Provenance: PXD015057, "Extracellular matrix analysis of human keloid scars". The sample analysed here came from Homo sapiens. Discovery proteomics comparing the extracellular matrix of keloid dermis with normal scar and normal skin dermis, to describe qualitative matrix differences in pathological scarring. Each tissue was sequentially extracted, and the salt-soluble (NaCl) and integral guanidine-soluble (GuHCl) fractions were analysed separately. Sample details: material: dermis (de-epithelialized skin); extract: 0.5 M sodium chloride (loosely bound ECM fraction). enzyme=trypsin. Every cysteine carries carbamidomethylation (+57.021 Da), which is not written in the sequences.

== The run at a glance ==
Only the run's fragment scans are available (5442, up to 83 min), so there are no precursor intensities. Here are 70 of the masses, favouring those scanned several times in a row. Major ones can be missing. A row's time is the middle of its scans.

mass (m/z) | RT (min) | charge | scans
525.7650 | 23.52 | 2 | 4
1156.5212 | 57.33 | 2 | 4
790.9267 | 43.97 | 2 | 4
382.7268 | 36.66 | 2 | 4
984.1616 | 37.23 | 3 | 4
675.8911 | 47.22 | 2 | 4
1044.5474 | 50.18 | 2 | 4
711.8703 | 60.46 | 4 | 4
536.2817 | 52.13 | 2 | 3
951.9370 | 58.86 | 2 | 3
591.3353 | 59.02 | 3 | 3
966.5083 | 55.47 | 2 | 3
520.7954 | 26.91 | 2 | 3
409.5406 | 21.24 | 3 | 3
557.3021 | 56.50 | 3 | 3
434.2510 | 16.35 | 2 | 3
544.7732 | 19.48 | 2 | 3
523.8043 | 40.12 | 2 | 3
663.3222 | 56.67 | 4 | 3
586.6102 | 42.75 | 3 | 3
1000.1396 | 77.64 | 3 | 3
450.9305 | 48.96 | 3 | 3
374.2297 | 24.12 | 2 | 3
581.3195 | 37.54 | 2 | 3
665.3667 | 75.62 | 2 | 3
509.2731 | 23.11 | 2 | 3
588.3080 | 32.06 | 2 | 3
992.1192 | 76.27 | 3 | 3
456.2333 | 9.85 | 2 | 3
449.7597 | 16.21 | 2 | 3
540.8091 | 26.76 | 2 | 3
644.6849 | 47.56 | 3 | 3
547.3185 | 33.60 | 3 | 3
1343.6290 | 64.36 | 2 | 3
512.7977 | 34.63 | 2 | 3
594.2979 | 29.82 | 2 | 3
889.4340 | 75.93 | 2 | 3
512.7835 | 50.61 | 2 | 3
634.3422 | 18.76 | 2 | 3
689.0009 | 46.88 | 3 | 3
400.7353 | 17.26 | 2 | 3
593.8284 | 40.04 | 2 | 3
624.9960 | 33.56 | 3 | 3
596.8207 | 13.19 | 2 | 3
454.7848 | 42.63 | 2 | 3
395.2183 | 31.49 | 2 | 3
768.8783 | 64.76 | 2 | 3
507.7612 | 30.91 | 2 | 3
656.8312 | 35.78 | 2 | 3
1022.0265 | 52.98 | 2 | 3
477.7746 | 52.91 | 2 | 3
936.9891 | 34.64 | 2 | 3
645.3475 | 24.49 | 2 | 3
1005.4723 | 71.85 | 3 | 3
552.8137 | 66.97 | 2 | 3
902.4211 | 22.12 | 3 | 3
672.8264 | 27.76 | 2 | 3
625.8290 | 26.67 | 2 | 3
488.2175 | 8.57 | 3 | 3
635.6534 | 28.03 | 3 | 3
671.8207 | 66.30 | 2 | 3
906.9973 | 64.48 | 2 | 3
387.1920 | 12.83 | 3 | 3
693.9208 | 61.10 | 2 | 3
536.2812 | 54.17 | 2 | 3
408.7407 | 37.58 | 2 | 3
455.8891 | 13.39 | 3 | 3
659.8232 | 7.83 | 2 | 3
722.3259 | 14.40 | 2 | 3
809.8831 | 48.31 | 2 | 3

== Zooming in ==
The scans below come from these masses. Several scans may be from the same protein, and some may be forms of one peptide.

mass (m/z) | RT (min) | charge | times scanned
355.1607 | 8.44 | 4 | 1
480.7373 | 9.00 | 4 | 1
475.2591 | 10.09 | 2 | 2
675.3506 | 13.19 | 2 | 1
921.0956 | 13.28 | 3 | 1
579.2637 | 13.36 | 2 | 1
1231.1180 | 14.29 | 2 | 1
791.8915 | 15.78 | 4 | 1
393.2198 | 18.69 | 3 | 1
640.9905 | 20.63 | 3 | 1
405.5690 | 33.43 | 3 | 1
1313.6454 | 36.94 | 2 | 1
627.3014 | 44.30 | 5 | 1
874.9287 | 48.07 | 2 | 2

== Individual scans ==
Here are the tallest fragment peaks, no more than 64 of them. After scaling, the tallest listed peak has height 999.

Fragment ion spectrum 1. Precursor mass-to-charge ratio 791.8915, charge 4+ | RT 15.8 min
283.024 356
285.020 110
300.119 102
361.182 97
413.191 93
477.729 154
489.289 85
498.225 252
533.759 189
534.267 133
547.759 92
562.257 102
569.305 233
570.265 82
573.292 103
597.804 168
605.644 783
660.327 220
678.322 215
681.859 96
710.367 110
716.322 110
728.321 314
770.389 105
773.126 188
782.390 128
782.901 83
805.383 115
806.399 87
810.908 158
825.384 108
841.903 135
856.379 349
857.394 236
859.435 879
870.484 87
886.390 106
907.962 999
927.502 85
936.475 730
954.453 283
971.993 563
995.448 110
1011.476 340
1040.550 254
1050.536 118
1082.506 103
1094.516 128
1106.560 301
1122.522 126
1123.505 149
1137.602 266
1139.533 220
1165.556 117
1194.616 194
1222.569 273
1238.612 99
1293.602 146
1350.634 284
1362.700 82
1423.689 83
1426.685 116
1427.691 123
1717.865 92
Possible identities:
1. GAP[Oxidation]GEKGEGGPP[Oxidation]GVAGPPGGSGPAGPP[Oxidation]GPQGVKGER (0.65)
Peak labels: 300.119 (internal P[Oxidation]GE), 361.182 (y3), 562.257 (b13(2+)), 569.305 (y11(2+)), 573.292 (y19(3+)), 597.804 (y12(2+)), 605.644 (y20(3+)), 681.859 (y14(2+)), 710.367 (y15(2+)), 770.389 (y26(3+)), 782.390 (y17(2+)), 810.908 (y18(2+)), 856.379 (b10), 859.435 (y19(2+)), 870.484 (y8), 907.962 (y20(2+)), 927.502 (y9), 936.475 (y21(2+)), 954.453 (b34(3+)), 971.993 (y22(2+)), 1040.550 (y10), 1106.560 (y25(2+)), 1123.505 (b13), 1137.602 (y11), 1139.533 (b28-17(2+)), 1194.616 (y12), 1222.569 (b14), 1293.602 (b15), 1350.634 (b16), 1362.700 (y14), 1717.865 (y19)

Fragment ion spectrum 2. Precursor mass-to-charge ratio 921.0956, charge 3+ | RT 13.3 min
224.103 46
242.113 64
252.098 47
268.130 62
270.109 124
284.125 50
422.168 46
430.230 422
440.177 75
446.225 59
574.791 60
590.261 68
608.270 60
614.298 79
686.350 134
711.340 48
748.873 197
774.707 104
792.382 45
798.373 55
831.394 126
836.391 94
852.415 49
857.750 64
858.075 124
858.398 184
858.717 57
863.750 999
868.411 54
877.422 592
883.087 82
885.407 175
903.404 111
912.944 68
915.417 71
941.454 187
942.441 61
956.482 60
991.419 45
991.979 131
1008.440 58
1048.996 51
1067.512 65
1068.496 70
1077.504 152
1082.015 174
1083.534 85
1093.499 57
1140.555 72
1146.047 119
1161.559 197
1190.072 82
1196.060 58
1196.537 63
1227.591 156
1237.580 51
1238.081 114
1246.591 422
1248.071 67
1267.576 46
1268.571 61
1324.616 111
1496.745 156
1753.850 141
Possible identities:
1. DGPP[Oxidation]GPAGNTGAP[Oxidation]GSP[Oxidation]GVSGPKGDAGQPGEK (0.75)
Peak labels: 242.113 (a3), 252.098 (b3-18), 268.130 (internal GPP[Oxidation]), 270.109 (b3), 284.125 (internal PGE), 422.168 (b5-18), 430.230 (y4), 440.177 (b5), 590.261 (b7-18), 608.270 (b7), 614.298 (y13(2+)), 686.350 (y7), 748.873 (y16(2+)), 792.382 (y17(2+)), 831.394 (y28(3+)), 858.398 (y9), 863.750 (y29(3+)), 868.411 (y19-18(2+)), 877.422 (y19(2+)), 912.944 (y20(2+)), 915.417 (precursor-17(3+)), 941.454 (y21(2+)), 991.419 (b12-17), 991.979 (y22(2+)), 1008.440 (b12), 1048.996 (y23(2+)), 1068.496 (y24-18(2+)), 1077.504 (y24(2+)), 1083.534 (y11), 1093.499 (b26-18(2+)), 1140.555 (y12), 1161.559 (y26(2+)), 1190.072 (y27(2+)), 1227.591 (y13), 1237.580 (y28-18(2+)), 1238.081 (y28-17(2+)), 1246.591 (y28(2+)), 1496.745 (y16), 1753.850 (y19)

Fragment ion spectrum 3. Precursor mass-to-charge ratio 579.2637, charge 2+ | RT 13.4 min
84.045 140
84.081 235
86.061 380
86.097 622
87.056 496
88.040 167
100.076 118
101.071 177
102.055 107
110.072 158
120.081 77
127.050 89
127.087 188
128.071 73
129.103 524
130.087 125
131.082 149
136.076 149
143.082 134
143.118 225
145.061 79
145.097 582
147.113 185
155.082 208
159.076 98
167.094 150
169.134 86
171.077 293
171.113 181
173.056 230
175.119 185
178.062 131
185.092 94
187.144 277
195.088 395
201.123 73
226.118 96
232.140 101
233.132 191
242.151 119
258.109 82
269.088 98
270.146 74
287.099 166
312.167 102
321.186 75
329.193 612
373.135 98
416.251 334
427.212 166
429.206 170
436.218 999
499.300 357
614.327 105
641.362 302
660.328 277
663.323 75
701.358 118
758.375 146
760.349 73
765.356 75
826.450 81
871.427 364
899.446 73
Possible identities:
1. DGNP[Oxidation]GSDGLPGR (0.90)
Peak labels: 86.097 (Imm-L/I), 87.056 (Imm-N), 88.040 (a1), 145.061 (a2), 173.056 (b2), 175.119 (y1), 232.140 (y2), 258.109 (internal P[Oxidation]GS), 269.088 (b3-18), 287.099 (b3), 312.167 (y3-17), 329.193 (y3), 373.135 (internal P[Oxidation]GSD), 427.212 (y9-18(2+)), 436.218 (y9(2+)), 499.300 (y5), 614.327 (y6), 701.358 (y7), 758.375 (y8), 871.427 (y9)

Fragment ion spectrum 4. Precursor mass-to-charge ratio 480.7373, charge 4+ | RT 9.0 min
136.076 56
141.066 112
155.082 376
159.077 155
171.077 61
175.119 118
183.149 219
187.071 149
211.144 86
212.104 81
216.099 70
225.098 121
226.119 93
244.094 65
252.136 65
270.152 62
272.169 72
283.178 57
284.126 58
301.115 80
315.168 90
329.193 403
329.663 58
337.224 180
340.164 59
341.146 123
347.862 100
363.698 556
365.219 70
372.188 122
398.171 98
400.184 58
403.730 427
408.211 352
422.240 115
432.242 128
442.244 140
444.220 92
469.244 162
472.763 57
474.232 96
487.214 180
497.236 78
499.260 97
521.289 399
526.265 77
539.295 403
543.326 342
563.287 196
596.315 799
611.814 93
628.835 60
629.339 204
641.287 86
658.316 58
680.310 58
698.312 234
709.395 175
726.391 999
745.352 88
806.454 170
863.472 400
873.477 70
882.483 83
Possible identities:
1. GDKGEPGGPGADGVPGKDGPR (0.99)
Peak labels: 171.077 (b4-17(2+)), 175.119 (y1), 212.104 (internal PGG), 226.119 (internal PGA), 244.094 (internal GAD), 272.169 (y2), 283.178 (internal PGK), 284.126 (b3-17), 301.115 (internal GADG), 315.168 (y6(2+)), 329.193 (y3), 340.164 (b4-18), 341.146 (b4-17), 363.698 (y7(2+)), 408.211 (y13(3+)), 444.220 (y4), 487.214 (b5), 497.236 (internal PGADGV), 499.260 (y10(2+)), 526.265 (y11-17(2+)), 563.287 (y12(2+)), 611.814 (y13(2+)), 629.339 (y6), 641.287 (b7), 698.312 (b8), 726.391 (y7), 882.483 (y9)

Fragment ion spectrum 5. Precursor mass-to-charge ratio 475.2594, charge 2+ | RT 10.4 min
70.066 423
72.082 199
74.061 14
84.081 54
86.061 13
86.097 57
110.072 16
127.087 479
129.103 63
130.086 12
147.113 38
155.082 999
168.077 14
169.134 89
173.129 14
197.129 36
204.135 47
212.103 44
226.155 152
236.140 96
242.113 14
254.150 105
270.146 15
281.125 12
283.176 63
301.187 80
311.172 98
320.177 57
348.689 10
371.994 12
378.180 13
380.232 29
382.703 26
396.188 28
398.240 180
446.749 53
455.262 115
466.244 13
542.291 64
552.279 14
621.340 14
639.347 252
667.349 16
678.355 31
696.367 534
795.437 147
Possible identities:
1. GPVGPSGPPGK (0.99)
Peak labels: 70.066 (Imm-P), 72.082 (Imm-V), 84.081 (Imm-K-17), 127.087 (a2), 129.103 (y1-18), 130.086 (y1-17), 147.113 (y1), 155.082 (b2), 169.134 (internal PV-28), 197.129 (internal PV), 204.135 (y2), 226.155 (a3), 236.140 (b3-18), 242.113 (internal GPS), 254.150 (b3), 283.176 (y3-18), 301.187 (y3), 311.172 (b4), 320.177 (y7(2+)), 348.689 (y8(2+)), 380.232 (y4-18), 398.240 (y4), 446.749 (y10(2+)), 455.262 (y5), 542.291 (y6), 552.279 (b7), 621.340 (y7-18), 639.347 (y7), 678.355 (y8-18), 696.367 (y8), 795.437 (y9)

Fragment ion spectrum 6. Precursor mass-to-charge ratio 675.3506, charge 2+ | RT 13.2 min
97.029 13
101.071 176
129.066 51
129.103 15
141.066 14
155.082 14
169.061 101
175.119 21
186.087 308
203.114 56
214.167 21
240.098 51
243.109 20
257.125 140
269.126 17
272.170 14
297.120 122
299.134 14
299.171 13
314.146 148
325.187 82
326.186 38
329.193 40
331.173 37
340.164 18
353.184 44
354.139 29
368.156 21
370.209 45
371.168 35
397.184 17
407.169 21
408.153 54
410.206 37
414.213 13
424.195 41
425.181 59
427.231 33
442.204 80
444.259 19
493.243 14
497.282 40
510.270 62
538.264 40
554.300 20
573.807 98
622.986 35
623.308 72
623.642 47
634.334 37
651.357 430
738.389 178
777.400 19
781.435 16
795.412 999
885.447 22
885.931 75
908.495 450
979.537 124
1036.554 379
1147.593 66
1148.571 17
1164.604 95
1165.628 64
Possible identities:
1. GQQGAIGSPGPAGPR (0.99)
Peak labels: 101.071 (Imm-Q), 129.066 (internal GA), 155.082 (internal PG), 169.061 (b2-17), 175.119 (y1), 186.087 (b2), 257.125 (internal QQ), 272.170 (y2), 297.120 (b3-17), 299.134 (internal GSPG), 299.171 (internal GAIG), 314.146 (b3), 326.186 (y7(2+)), 329.193 (y3), 354.139 (b4-17), 370.209 (internal QGAI), 371.168 (b4), 414.213 (a5), 424.195 (b5-18), 425.181 (b5-17), 442.204 (b5), 497.282 (y5), 510.270 (y12-17(2+)), 538.264 (b6-17), 554.300 (y6), 573.807 (y13-18(2+)), 634.334 (y7-17), 651.357 (y7), 738.389 (y8), 777.400 (y9-18), 795.412 (y9), 908.495 (y10), 979.537 (y11), 1036.554 (y12), 1147.593 (y13-17), 1164.604 (y13)

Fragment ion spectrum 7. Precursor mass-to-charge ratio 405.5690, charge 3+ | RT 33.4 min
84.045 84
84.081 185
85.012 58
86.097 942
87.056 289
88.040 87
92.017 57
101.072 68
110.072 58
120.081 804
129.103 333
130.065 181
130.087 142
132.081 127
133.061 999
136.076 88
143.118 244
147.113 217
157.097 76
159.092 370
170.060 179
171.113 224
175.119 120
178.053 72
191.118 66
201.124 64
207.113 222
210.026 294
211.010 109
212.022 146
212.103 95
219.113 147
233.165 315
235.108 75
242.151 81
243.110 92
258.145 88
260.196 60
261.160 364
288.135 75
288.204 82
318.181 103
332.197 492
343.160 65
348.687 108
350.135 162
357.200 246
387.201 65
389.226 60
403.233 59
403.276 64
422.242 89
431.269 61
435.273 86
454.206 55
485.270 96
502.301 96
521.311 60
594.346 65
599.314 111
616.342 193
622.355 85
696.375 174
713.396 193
Possible identities:
1. LFAVAPNQNLK (0.99)
Peak labels: 84.045 (Imm-Q-17), 84.081 (Imm-K-17), 86.097 (Imm-L/I), 87.056 (Imm-N), 101.072 (Imm-Q), 120.081 (Imm-F), 129.103 (y1-18), 130.087 (y1-17), 143.118 (internal AV-28), 147.113 (y1), 171.113 (internal AV), 191.118 (internal FA-28), 212.103 (internal PN), 219.113 (internal FA), 233.165 (a2), 242.151 (internal AVA), 243.110 (internal NQ), 260.196 (y2), 261.160 (b2), 318.181 (internal FAV), 332.197 (b3), 348.687 (y6-17(2+)), 357.200 (y6(2+)), 431.269 (b4), 454.206 (internal PNQN), 485.270 (y4-17), 502.301 (b5), 599.314 (y5-17), 616.342 (y5), 696.375 (b7-17), 713.396 (b7)

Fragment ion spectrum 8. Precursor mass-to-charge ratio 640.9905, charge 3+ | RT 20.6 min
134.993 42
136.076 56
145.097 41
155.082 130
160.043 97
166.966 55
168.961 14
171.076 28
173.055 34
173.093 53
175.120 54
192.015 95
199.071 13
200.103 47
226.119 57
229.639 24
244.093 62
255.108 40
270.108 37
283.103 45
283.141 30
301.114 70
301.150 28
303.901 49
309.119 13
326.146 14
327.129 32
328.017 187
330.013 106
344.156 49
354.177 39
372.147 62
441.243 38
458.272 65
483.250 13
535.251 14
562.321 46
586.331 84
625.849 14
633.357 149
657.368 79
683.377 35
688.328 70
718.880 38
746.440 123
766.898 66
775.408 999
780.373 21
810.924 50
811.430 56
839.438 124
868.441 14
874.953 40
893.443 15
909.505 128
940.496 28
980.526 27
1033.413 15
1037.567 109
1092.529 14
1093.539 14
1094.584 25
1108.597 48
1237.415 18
Possible identities:
1. GDAGAP[Oxidation]GERGPP[Oxidation]GLAGAP[Oxidation]GLR (0.70)
Peak labels: 155.082 (internal GP), 171.076 (internal P[Oxidation]G), 173.055 (b2), 175.120 (y1), 200.103 (internal AGA), 229.639 (y4(2+)), 244.093 (b3), 283.103 (b4-18), 301.114 (b4), 344.156 (a5), 372.147 (b5), 441.243 (y4-17), 458.272 (y4), 586.331 (y6), 625.849 (y13(2+)), 657.368 (y7), 718.880 (y15(2+)), 766.898 (y16-17(2+)), 775.408 (y16(2+)), 810.924 (y17(2+)), 811.430 (y17(2+) M+1), 839.438 (y18(2+)), 874.953 (y19(2+)), 1037.567 (y11), 1094.584 (y12)

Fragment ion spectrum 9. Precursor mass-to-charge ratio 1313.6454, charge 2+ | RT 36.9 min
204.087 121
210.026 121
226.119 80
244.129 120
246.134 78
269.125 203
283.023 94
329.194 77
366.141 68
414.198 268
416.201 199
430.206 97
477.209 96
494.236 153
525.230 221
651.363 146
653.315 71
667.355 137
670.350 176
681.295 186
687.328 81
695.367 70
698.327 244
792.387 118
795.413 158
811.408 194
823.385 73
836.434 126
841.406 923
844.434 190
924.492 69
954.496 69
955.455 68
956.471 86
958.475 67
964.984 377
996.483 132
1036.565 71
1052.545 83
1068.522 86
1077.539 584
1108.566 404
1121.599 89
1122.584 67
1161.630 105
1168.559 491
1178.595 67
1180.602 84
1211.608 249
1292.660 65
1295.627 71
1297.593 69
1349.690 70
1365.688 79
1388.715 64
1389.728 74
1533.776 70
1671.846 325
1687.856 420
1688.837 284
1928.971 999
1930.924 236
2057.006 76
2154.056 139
Possible identities:
1. GFPGNPGAPGSPGPAGQQGAIGSP[Oxidation]GPAGPR (0.35)
Peak labels: 226.119 (internal PGA), 269.125 (internal PGN), 329.194 (y3), 494.236 (internal PGNPGA), 667.355 (y7), 681.295 (b8-17), 698.327 (b8), 811.408 (y9), 844.434 (y19(2+)), 924.492 (y10), 956.471 (y22-17(2+)), 964.984 (y22(2+)), 1052.545 (y12), 1068.522 (y25-18(2+)), 1077.539 (y25(2+)), 1180.602 (y13), 1211.608 (y28(2+)), 1365.688 (y15), 1533.776 (y17), 1687.856 (y19), 1928.971 (y22), 2057.006 (y24), 2154.056 (y25)

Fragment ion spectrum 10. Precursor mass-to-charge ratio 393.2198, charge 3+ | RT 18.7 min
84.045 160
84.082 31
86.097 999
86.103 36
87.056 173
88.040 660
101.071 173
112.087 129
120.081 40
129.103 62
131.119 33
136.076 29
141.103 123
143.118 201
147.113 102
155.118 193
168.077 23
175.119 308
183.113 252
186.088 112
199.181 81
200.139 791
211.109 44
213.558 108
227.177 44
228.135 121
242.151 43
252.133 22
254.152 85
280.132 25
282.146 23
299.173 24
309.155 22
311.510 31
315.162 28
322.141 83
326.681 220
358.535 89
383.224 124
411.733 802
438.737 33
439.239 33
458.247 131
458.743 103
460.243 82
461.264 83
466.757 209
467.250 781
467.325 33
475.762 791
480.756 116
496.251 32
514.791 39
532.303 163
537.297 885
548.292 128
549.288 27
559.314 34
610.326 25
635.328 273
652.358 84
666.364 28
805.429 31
Possible identities:
1. NLQGISSFRR (0.99)
Peak labels: 84.045 (Imm-Q-17), 86.097 (Imm-L/I), 87.056 (a1), 101.071 (Imm-Q), 112.087 (Imm-R-17), 120.081 (Imm-F), 175.119 (y1), 186.088 (internal QG), 200.139 (a2), 211.109 (b2-17), 228.135 (b2), 242.151 (internal LQ), 299.173 (internal LQG), 322.141 (internal SSF), 326.681 (y5(2+)), 383.224 (y6(2+)), 411.733 (y7(2+)), 461.264 (y3-17), 466.757 (y8-18(2+)), 467.250 (y8-17(2+)), 475.762 (y8(2+)), 532.303 (y9(2+)), 548.292 (y4-17), 635.328 (y5-17), 652.358 (y5), 805.429 (y7-17)

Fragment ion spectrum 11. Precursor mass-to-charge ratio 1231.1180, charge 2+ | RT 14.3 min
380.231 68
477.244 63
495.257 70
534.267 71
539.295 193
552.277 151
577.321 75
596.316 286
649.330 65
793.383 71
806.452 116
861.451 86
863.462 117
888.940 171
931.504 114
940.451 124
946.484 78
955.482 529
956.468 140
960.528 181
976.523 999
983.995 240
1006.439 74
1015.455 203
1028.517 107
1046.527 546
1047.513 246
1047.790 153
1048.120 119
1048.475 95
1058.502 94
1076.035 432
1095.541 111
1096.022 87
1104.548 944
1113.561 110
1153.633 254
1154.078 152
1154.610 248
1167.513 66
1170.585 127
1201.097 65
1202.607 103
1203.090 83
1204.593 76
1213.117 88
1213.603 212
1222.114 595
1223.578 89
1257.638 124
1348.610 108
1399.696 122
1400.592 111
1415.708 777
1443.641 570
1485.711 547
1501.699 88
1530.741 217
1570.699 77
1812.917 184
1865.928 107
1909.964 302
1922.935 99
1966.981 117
Against scan 5, the neutral mass is about 1511.72 Da heavier. Recurring here: that scan's b7. Moved by the same mass, divided by the ion's charge: that scan's y3 to 1812.917 (y19 here), y4 to 1909.964 (y20 here), y5 to 1966.981 (y21 here), y7(2+) to 1076.035 (y23(2+) here), y8(2+) to 1104.548 (y24(2+) here).
Possible identities:
1. GPVGPSGPPGKDGTSGHP[Oxidation]GPIGPP[Oxidation]GPR (0.65)
Peak labels: 380.231 (internal PPGK), 477.244 (b6-18), 495.257 (b6), 534.267 (b7-18), 539.295 (y5), 552.277 (b7), 596.316 (y6), 649.330 (b8), 806.452 (y8), 931.504 (b11), 946.484 (y20-18(2+)), 955.482 (y20(2+)), 976.523 (y10), 983.995 (y21(2+)), 1028.517 (b12-18), 1046.527 (b12), 1058.502 (b24-17(2+)), 1076.035 (y23(2+)), 1095.541 (b25(2+)), 1096.022 (y24-17(2+)), 1104.548 (y24(2+)), 1154.078 (y25(2+)), 1202.607 (y26(2+)), 1204.593 (b14), 1222.114 (precursor-18(2+)), 1257.638 (y13), 1415.708 (y15), 1485.711 (b17), 1530.741 (y16), 1812.917 (y19), 1865.928 (b21), 1909.964 (y20), 1922.935 (b22), 1966.981 (y21)

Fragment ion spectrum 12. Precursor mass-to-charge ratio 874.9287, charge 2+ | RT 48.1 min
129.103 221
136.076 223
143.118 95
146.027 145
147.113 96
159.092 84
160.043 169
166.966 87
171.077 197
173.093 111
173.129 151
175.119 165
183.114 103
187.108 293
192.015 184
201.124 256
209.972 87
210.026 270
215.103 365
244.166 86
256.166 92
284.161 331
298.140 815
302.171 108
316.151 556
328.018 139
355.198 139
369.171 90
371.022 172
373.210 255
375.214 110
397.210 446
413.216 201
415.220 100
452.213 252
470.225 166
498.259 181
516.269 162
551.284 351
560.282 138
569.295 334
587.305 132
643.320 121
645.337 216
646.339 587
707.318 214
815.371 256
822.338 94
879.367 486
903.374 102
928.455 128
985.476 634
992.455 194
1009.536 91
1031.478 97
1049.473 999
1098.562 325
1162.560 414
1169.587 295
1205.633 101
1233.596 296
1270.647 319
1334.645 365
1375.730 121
Possible identities:
1. DVTVTAIGIGDM[Oxidation]FHEK (0.99)
Peak labels: 129.103 (y1-18), 147.113 (y1), 173.093 (internal TA), 173.129 (internal VT-28), 183.114 (internal VT-18), 187.108 (a2), 201.124 (internal VT), 215.103 (b2), 284.161 (internal TVT-18), 298.140 (b3-18), 302.171 (internal TVT), 316.151 (b3), 373.210 (internal TVTA), 397.210 (b4-18), 413.216 (y3), 415.220 (b4), 498.259 (b5-18), 516.269 (b5), 560.282 (y4), 569.295 (b6-18), 587.305 (b6), 643.320 (y5-64), 707.318 (y5), 815.371 (y7-64), 879.367 (y7), 928.455 (y8-64), 985.476 (y9-64), 992.455 (y8), 1049.473 (y9), 1098.562 (y10-64), 1162.560 (y10), 1233.596 (y11), 1270.647 (y12-64), 1334.645 (y12)

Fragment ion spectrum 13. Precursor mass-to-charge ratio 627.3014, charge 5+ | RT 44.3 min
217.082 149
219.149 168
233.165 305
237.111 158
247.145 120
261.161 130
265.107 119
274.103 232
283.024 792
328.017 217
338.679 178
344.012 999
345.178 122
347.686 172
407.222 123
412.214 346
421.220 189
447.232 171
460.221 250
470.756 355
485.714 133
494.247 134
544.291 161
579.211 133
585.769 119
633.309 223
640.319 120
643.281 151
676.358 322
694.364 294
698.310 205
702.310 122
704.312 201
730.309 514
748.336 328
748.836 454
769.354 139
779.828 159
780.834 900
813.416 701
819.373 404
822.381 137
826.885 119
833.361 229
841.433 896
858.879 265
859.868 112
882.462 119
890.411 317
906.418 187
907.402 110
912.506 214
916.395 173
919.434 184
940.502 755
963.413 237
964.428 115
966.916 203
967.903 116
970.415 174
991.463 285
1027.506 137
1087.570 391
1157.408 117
Possible identities:
1. RHAELSFVFLTDGVTGN[Deamidated]DSLHESAHSM[Oxidation]R picked at isotope +2 (0.90)
Peak labels: 274.103 (internal TDG), 338.679 (b6-18(2+)), 347.686 (b6(2+)), 412.214 (b7-18(2+)), 421.220 (b7(2+)), 470.756 (b8(2+)), 485.714 (y8(2+)), 494.247 (b4), 544.291 (b9(2+)), 585.769 (y10(2+)), 640.319 (y6-64), 643.281 (y11(2+)), 676.358 (b6-18), 694.364 (b6), 704.312 (y6), 769.354 (y7-64), 779.828 (y14(2+)), 833.361 (y7), 841.433 (b7), 906.418 (y8-64), 912.506 (a8), 940.502 (b8), 970.415 (y8), 1087.570 (b9)

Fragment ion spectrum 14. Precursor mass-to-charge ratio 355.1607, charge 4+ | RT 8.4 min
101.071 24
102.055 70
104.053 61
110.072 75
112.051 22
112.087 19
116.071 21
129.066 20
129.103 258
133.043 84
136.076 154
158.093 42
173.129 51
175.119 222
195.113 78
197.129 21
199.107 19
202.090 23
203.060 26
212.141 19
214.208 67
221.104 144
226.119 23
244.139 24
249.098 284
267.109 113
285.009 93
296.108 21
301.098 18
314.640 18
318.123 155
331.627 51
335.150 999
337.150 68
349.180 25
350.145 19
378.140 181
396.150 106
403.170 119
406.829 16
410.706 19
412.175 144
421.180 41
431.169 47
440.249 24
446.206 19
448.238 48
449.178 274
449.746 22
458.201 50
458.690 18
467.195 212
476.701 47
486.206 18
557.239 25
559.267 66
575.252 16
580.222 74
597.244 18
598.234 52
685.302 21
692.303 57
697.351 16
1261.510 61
Possible identities:
1. EHEAMKDELCR (0.99)
Peak labels: 102.055 (a1), 104.053 (Imm-M), 110.072 (Imm-H), 112.087 (Imm-R-17), 133.043 (Imm-C(cam)), 158.093 (y1-17), 175.119 (y1), 249.098 (b2-18), 267.109 (b2), 318.123 (y2-17), 335.150 (y2), 378.140 (b3-18), 396.150 (b3), 410.706 (y6(2+)), 412.175 (b7-18(2+)), 421.180 (b7(2+)), 446.206 (internal AMKD), 448.238 (y3), 449.178 (b4-18), 467.195 (b4), 476.701 (b8-18(2+)), 559.267 (y4-18), 580.222 (b5-18), 598.234 (b5), 692.303 (y5)

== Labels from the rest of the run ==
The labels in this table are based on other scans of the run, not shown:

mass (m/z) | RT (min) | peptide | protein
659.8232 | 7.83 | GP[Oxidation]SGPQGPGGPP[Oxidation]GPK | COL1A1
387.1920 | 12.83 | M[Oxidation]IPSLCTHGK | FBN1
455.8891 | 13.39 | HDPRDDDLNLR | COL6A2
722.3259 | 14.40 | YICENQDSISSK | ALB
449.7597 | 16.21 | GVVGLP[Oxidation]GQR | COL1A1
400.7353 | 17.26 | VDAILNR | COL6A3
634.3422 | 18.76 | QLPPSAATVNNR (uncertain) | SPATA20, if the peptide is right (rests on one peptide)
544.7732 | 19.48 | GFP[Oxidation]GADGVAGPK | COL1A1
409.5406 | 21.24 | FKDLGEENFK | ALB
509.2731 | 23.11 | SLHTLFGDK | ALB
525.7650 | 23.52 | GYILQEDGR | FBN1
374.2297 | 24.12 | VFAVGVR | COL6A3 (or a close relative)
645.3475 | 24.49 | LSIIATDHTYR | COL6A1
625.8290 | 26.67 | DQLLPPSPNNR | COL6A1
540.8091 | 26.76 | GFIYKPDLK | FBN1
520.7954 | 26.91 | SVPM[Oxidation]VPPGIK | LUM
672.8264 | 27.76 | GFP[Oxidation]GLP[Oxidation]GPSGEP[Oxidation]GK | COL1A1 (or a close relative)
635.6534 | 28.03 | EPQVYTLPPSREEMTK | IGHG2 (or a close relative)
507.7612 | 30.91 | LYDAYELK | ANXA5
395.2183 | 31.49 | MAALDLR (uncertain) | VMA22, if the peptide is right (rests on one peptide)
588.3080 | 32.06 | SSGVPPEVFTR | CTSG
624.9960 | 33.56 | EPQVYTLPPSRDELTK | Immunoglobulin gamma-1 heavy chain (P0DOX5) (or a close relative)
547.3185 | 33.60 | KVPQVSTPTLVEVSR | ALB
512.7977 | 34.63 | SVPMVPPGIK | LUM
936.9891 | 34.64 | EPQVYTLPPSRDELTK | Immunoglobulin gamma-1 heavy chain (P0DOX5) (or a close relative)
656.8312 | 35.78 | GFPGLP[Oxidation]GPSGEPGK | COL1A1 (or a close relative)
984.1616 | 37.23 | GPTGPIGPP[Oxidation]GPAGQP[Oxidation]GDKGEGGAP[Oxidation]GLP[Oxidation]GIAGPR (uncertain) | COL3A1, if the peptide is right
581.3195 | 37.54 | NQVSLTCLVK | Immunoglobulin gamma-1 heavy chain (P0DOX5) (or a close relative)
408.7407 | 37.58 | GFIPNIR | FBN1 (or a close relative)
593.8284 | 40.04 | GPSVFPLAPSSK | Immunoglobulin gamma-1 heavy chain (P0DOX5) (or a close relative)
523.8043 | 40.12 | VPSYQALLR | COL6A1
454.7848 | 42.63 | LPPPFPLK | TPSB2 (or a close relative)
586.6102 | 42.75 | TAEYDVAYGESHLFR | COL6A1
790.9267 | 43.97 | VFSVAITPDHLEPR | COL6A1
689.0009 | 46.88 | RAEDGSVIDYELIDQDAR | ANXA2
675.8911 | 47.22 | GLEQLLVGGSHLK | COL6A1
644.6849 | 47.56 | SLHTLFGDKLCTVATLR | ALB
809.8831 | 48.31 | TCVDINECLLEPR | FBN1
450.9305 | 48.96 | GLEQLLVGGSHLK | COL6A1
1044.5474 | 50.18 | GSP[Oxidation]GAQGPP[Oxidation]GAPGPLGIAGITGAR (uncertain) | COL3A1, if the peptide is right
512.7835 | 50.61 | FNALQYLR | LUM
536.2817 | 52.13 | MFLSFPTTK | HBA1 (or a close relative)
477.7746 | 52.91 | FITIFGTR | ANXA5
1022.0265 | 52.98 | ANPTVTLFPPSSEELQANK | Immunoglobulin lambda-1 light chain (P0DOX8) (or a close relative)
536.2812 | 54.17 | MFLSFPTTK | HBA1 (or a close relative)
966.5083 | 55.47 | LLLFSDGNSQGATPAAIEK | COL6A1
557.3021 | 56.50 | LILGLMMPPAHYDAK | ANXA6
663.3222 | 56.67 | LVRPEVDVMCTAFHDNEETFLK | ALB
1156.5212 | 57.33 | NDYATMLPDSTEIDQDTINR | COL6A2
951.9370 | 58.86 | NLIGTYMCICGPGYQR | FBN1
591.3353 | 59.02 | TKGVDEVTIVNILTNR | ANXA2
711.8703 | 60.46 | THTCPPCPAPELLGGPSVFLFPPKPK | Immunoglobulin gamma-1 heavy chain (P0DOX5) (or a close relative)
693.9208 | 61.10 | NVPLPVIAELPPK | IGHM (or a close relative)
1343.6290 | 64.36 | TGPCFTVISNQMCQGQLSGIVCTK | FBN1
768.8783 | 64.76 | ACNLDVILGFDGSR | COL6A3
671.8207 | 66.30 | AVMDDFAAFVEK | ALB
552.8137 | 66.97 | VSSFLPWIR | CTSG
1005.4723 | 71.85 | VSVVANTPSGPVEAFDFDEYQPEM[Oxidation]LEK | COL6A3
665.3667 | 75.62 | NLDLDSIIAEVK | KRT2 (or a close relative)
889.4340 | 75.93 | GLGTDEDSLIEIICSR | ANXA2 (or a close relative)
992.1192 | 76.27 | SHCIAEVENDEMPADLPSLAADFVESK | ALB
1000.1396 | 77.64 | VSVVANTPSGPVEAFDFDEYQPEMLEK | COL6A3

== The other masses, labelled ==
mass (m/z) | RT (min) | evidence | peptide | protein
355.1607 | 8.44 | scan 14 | EHEAMKDELCR | MFAP5
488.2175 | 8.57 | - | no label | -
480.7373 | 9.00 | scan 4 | GDKGEPGGPGADGVPGKDGPR | COL3A1
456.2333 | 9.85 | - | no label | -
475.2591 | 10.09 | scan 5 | GPVGPSGPPGK | COL3A1
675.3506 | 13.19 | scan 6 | GQQGAIGSPGPAGPR | COL3A1
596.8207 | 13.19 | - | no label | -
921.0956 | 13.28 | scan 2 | DGPP[Oxidation]GPAGNTGAP[Oxidation]GSP[Oxidation]GVSGPKGDAGQPGEK (uncertain) | COL3A1, if the peptide is right
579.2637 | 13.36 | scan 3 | DGNP[Oxidation]GSDGLPGR | COL3A1
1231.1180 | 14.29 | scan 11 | GPVGPSGPPGKDGTSGHP[Oxidation]GPIGPP[Oxidation]GPR (uncertain) | COL3A1, if the peptide is right
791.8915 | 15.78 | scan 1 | GAP[Oxidation]GEKGEGGPP[Oxidation]GVAGPPGGSGPAGPP[Oxidation]GPQGVKGER (uncertain) | COL3A1, if the peptide is right
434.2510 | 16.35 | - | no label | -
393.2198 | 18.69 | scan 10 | NLQGISSFRR | COL6A2
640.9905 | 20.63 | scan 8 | GDAGAP[Oxidation]GERGPP[Oxidation]GLAGAP[Oxidation]GLR (uncertain) | COL3A1, if the peptide is right
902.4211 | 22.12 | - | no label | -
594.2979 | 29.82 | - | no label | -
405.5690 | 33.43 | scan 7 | LFAVAPNQNLK | COL6A2
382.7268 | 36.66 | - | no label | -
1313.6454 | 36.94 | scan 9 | GFPGNPGAPGSPGPAGQQGAIGSP[Oxidation]GPAGPR (only a guess) | COL3A1, if the peptide is right
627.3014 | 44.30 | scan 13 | RHAELSFVFLTDGVTGN[Deamidated]DSLHESAHSM[Oxidation]R picked at isotope +2 | COL6A2
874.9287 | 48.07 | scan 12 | DVTVTAIGIGDM[Oxidation]FHEK | COL6A2
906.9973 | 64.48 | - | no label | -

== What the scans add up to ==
- Scans 3, 4, 5 and 6: 4 peptides of Collagen alpha-1(III) chain (COL3A1, P02461). These scans cover residues 741-761, 1013-1024 and 1125-1150 of its 1466 residues. Scans 1, 2, 8, 9 and 11 may belong here too.
- Scans 7, 10, 12 and 13: 4 peptides of Collagen alpha-2(VI) chain (COL6A2, P12110). These scans cover residues 121-130, 187-197, 751-766 and 938-965 of its 1019 residues.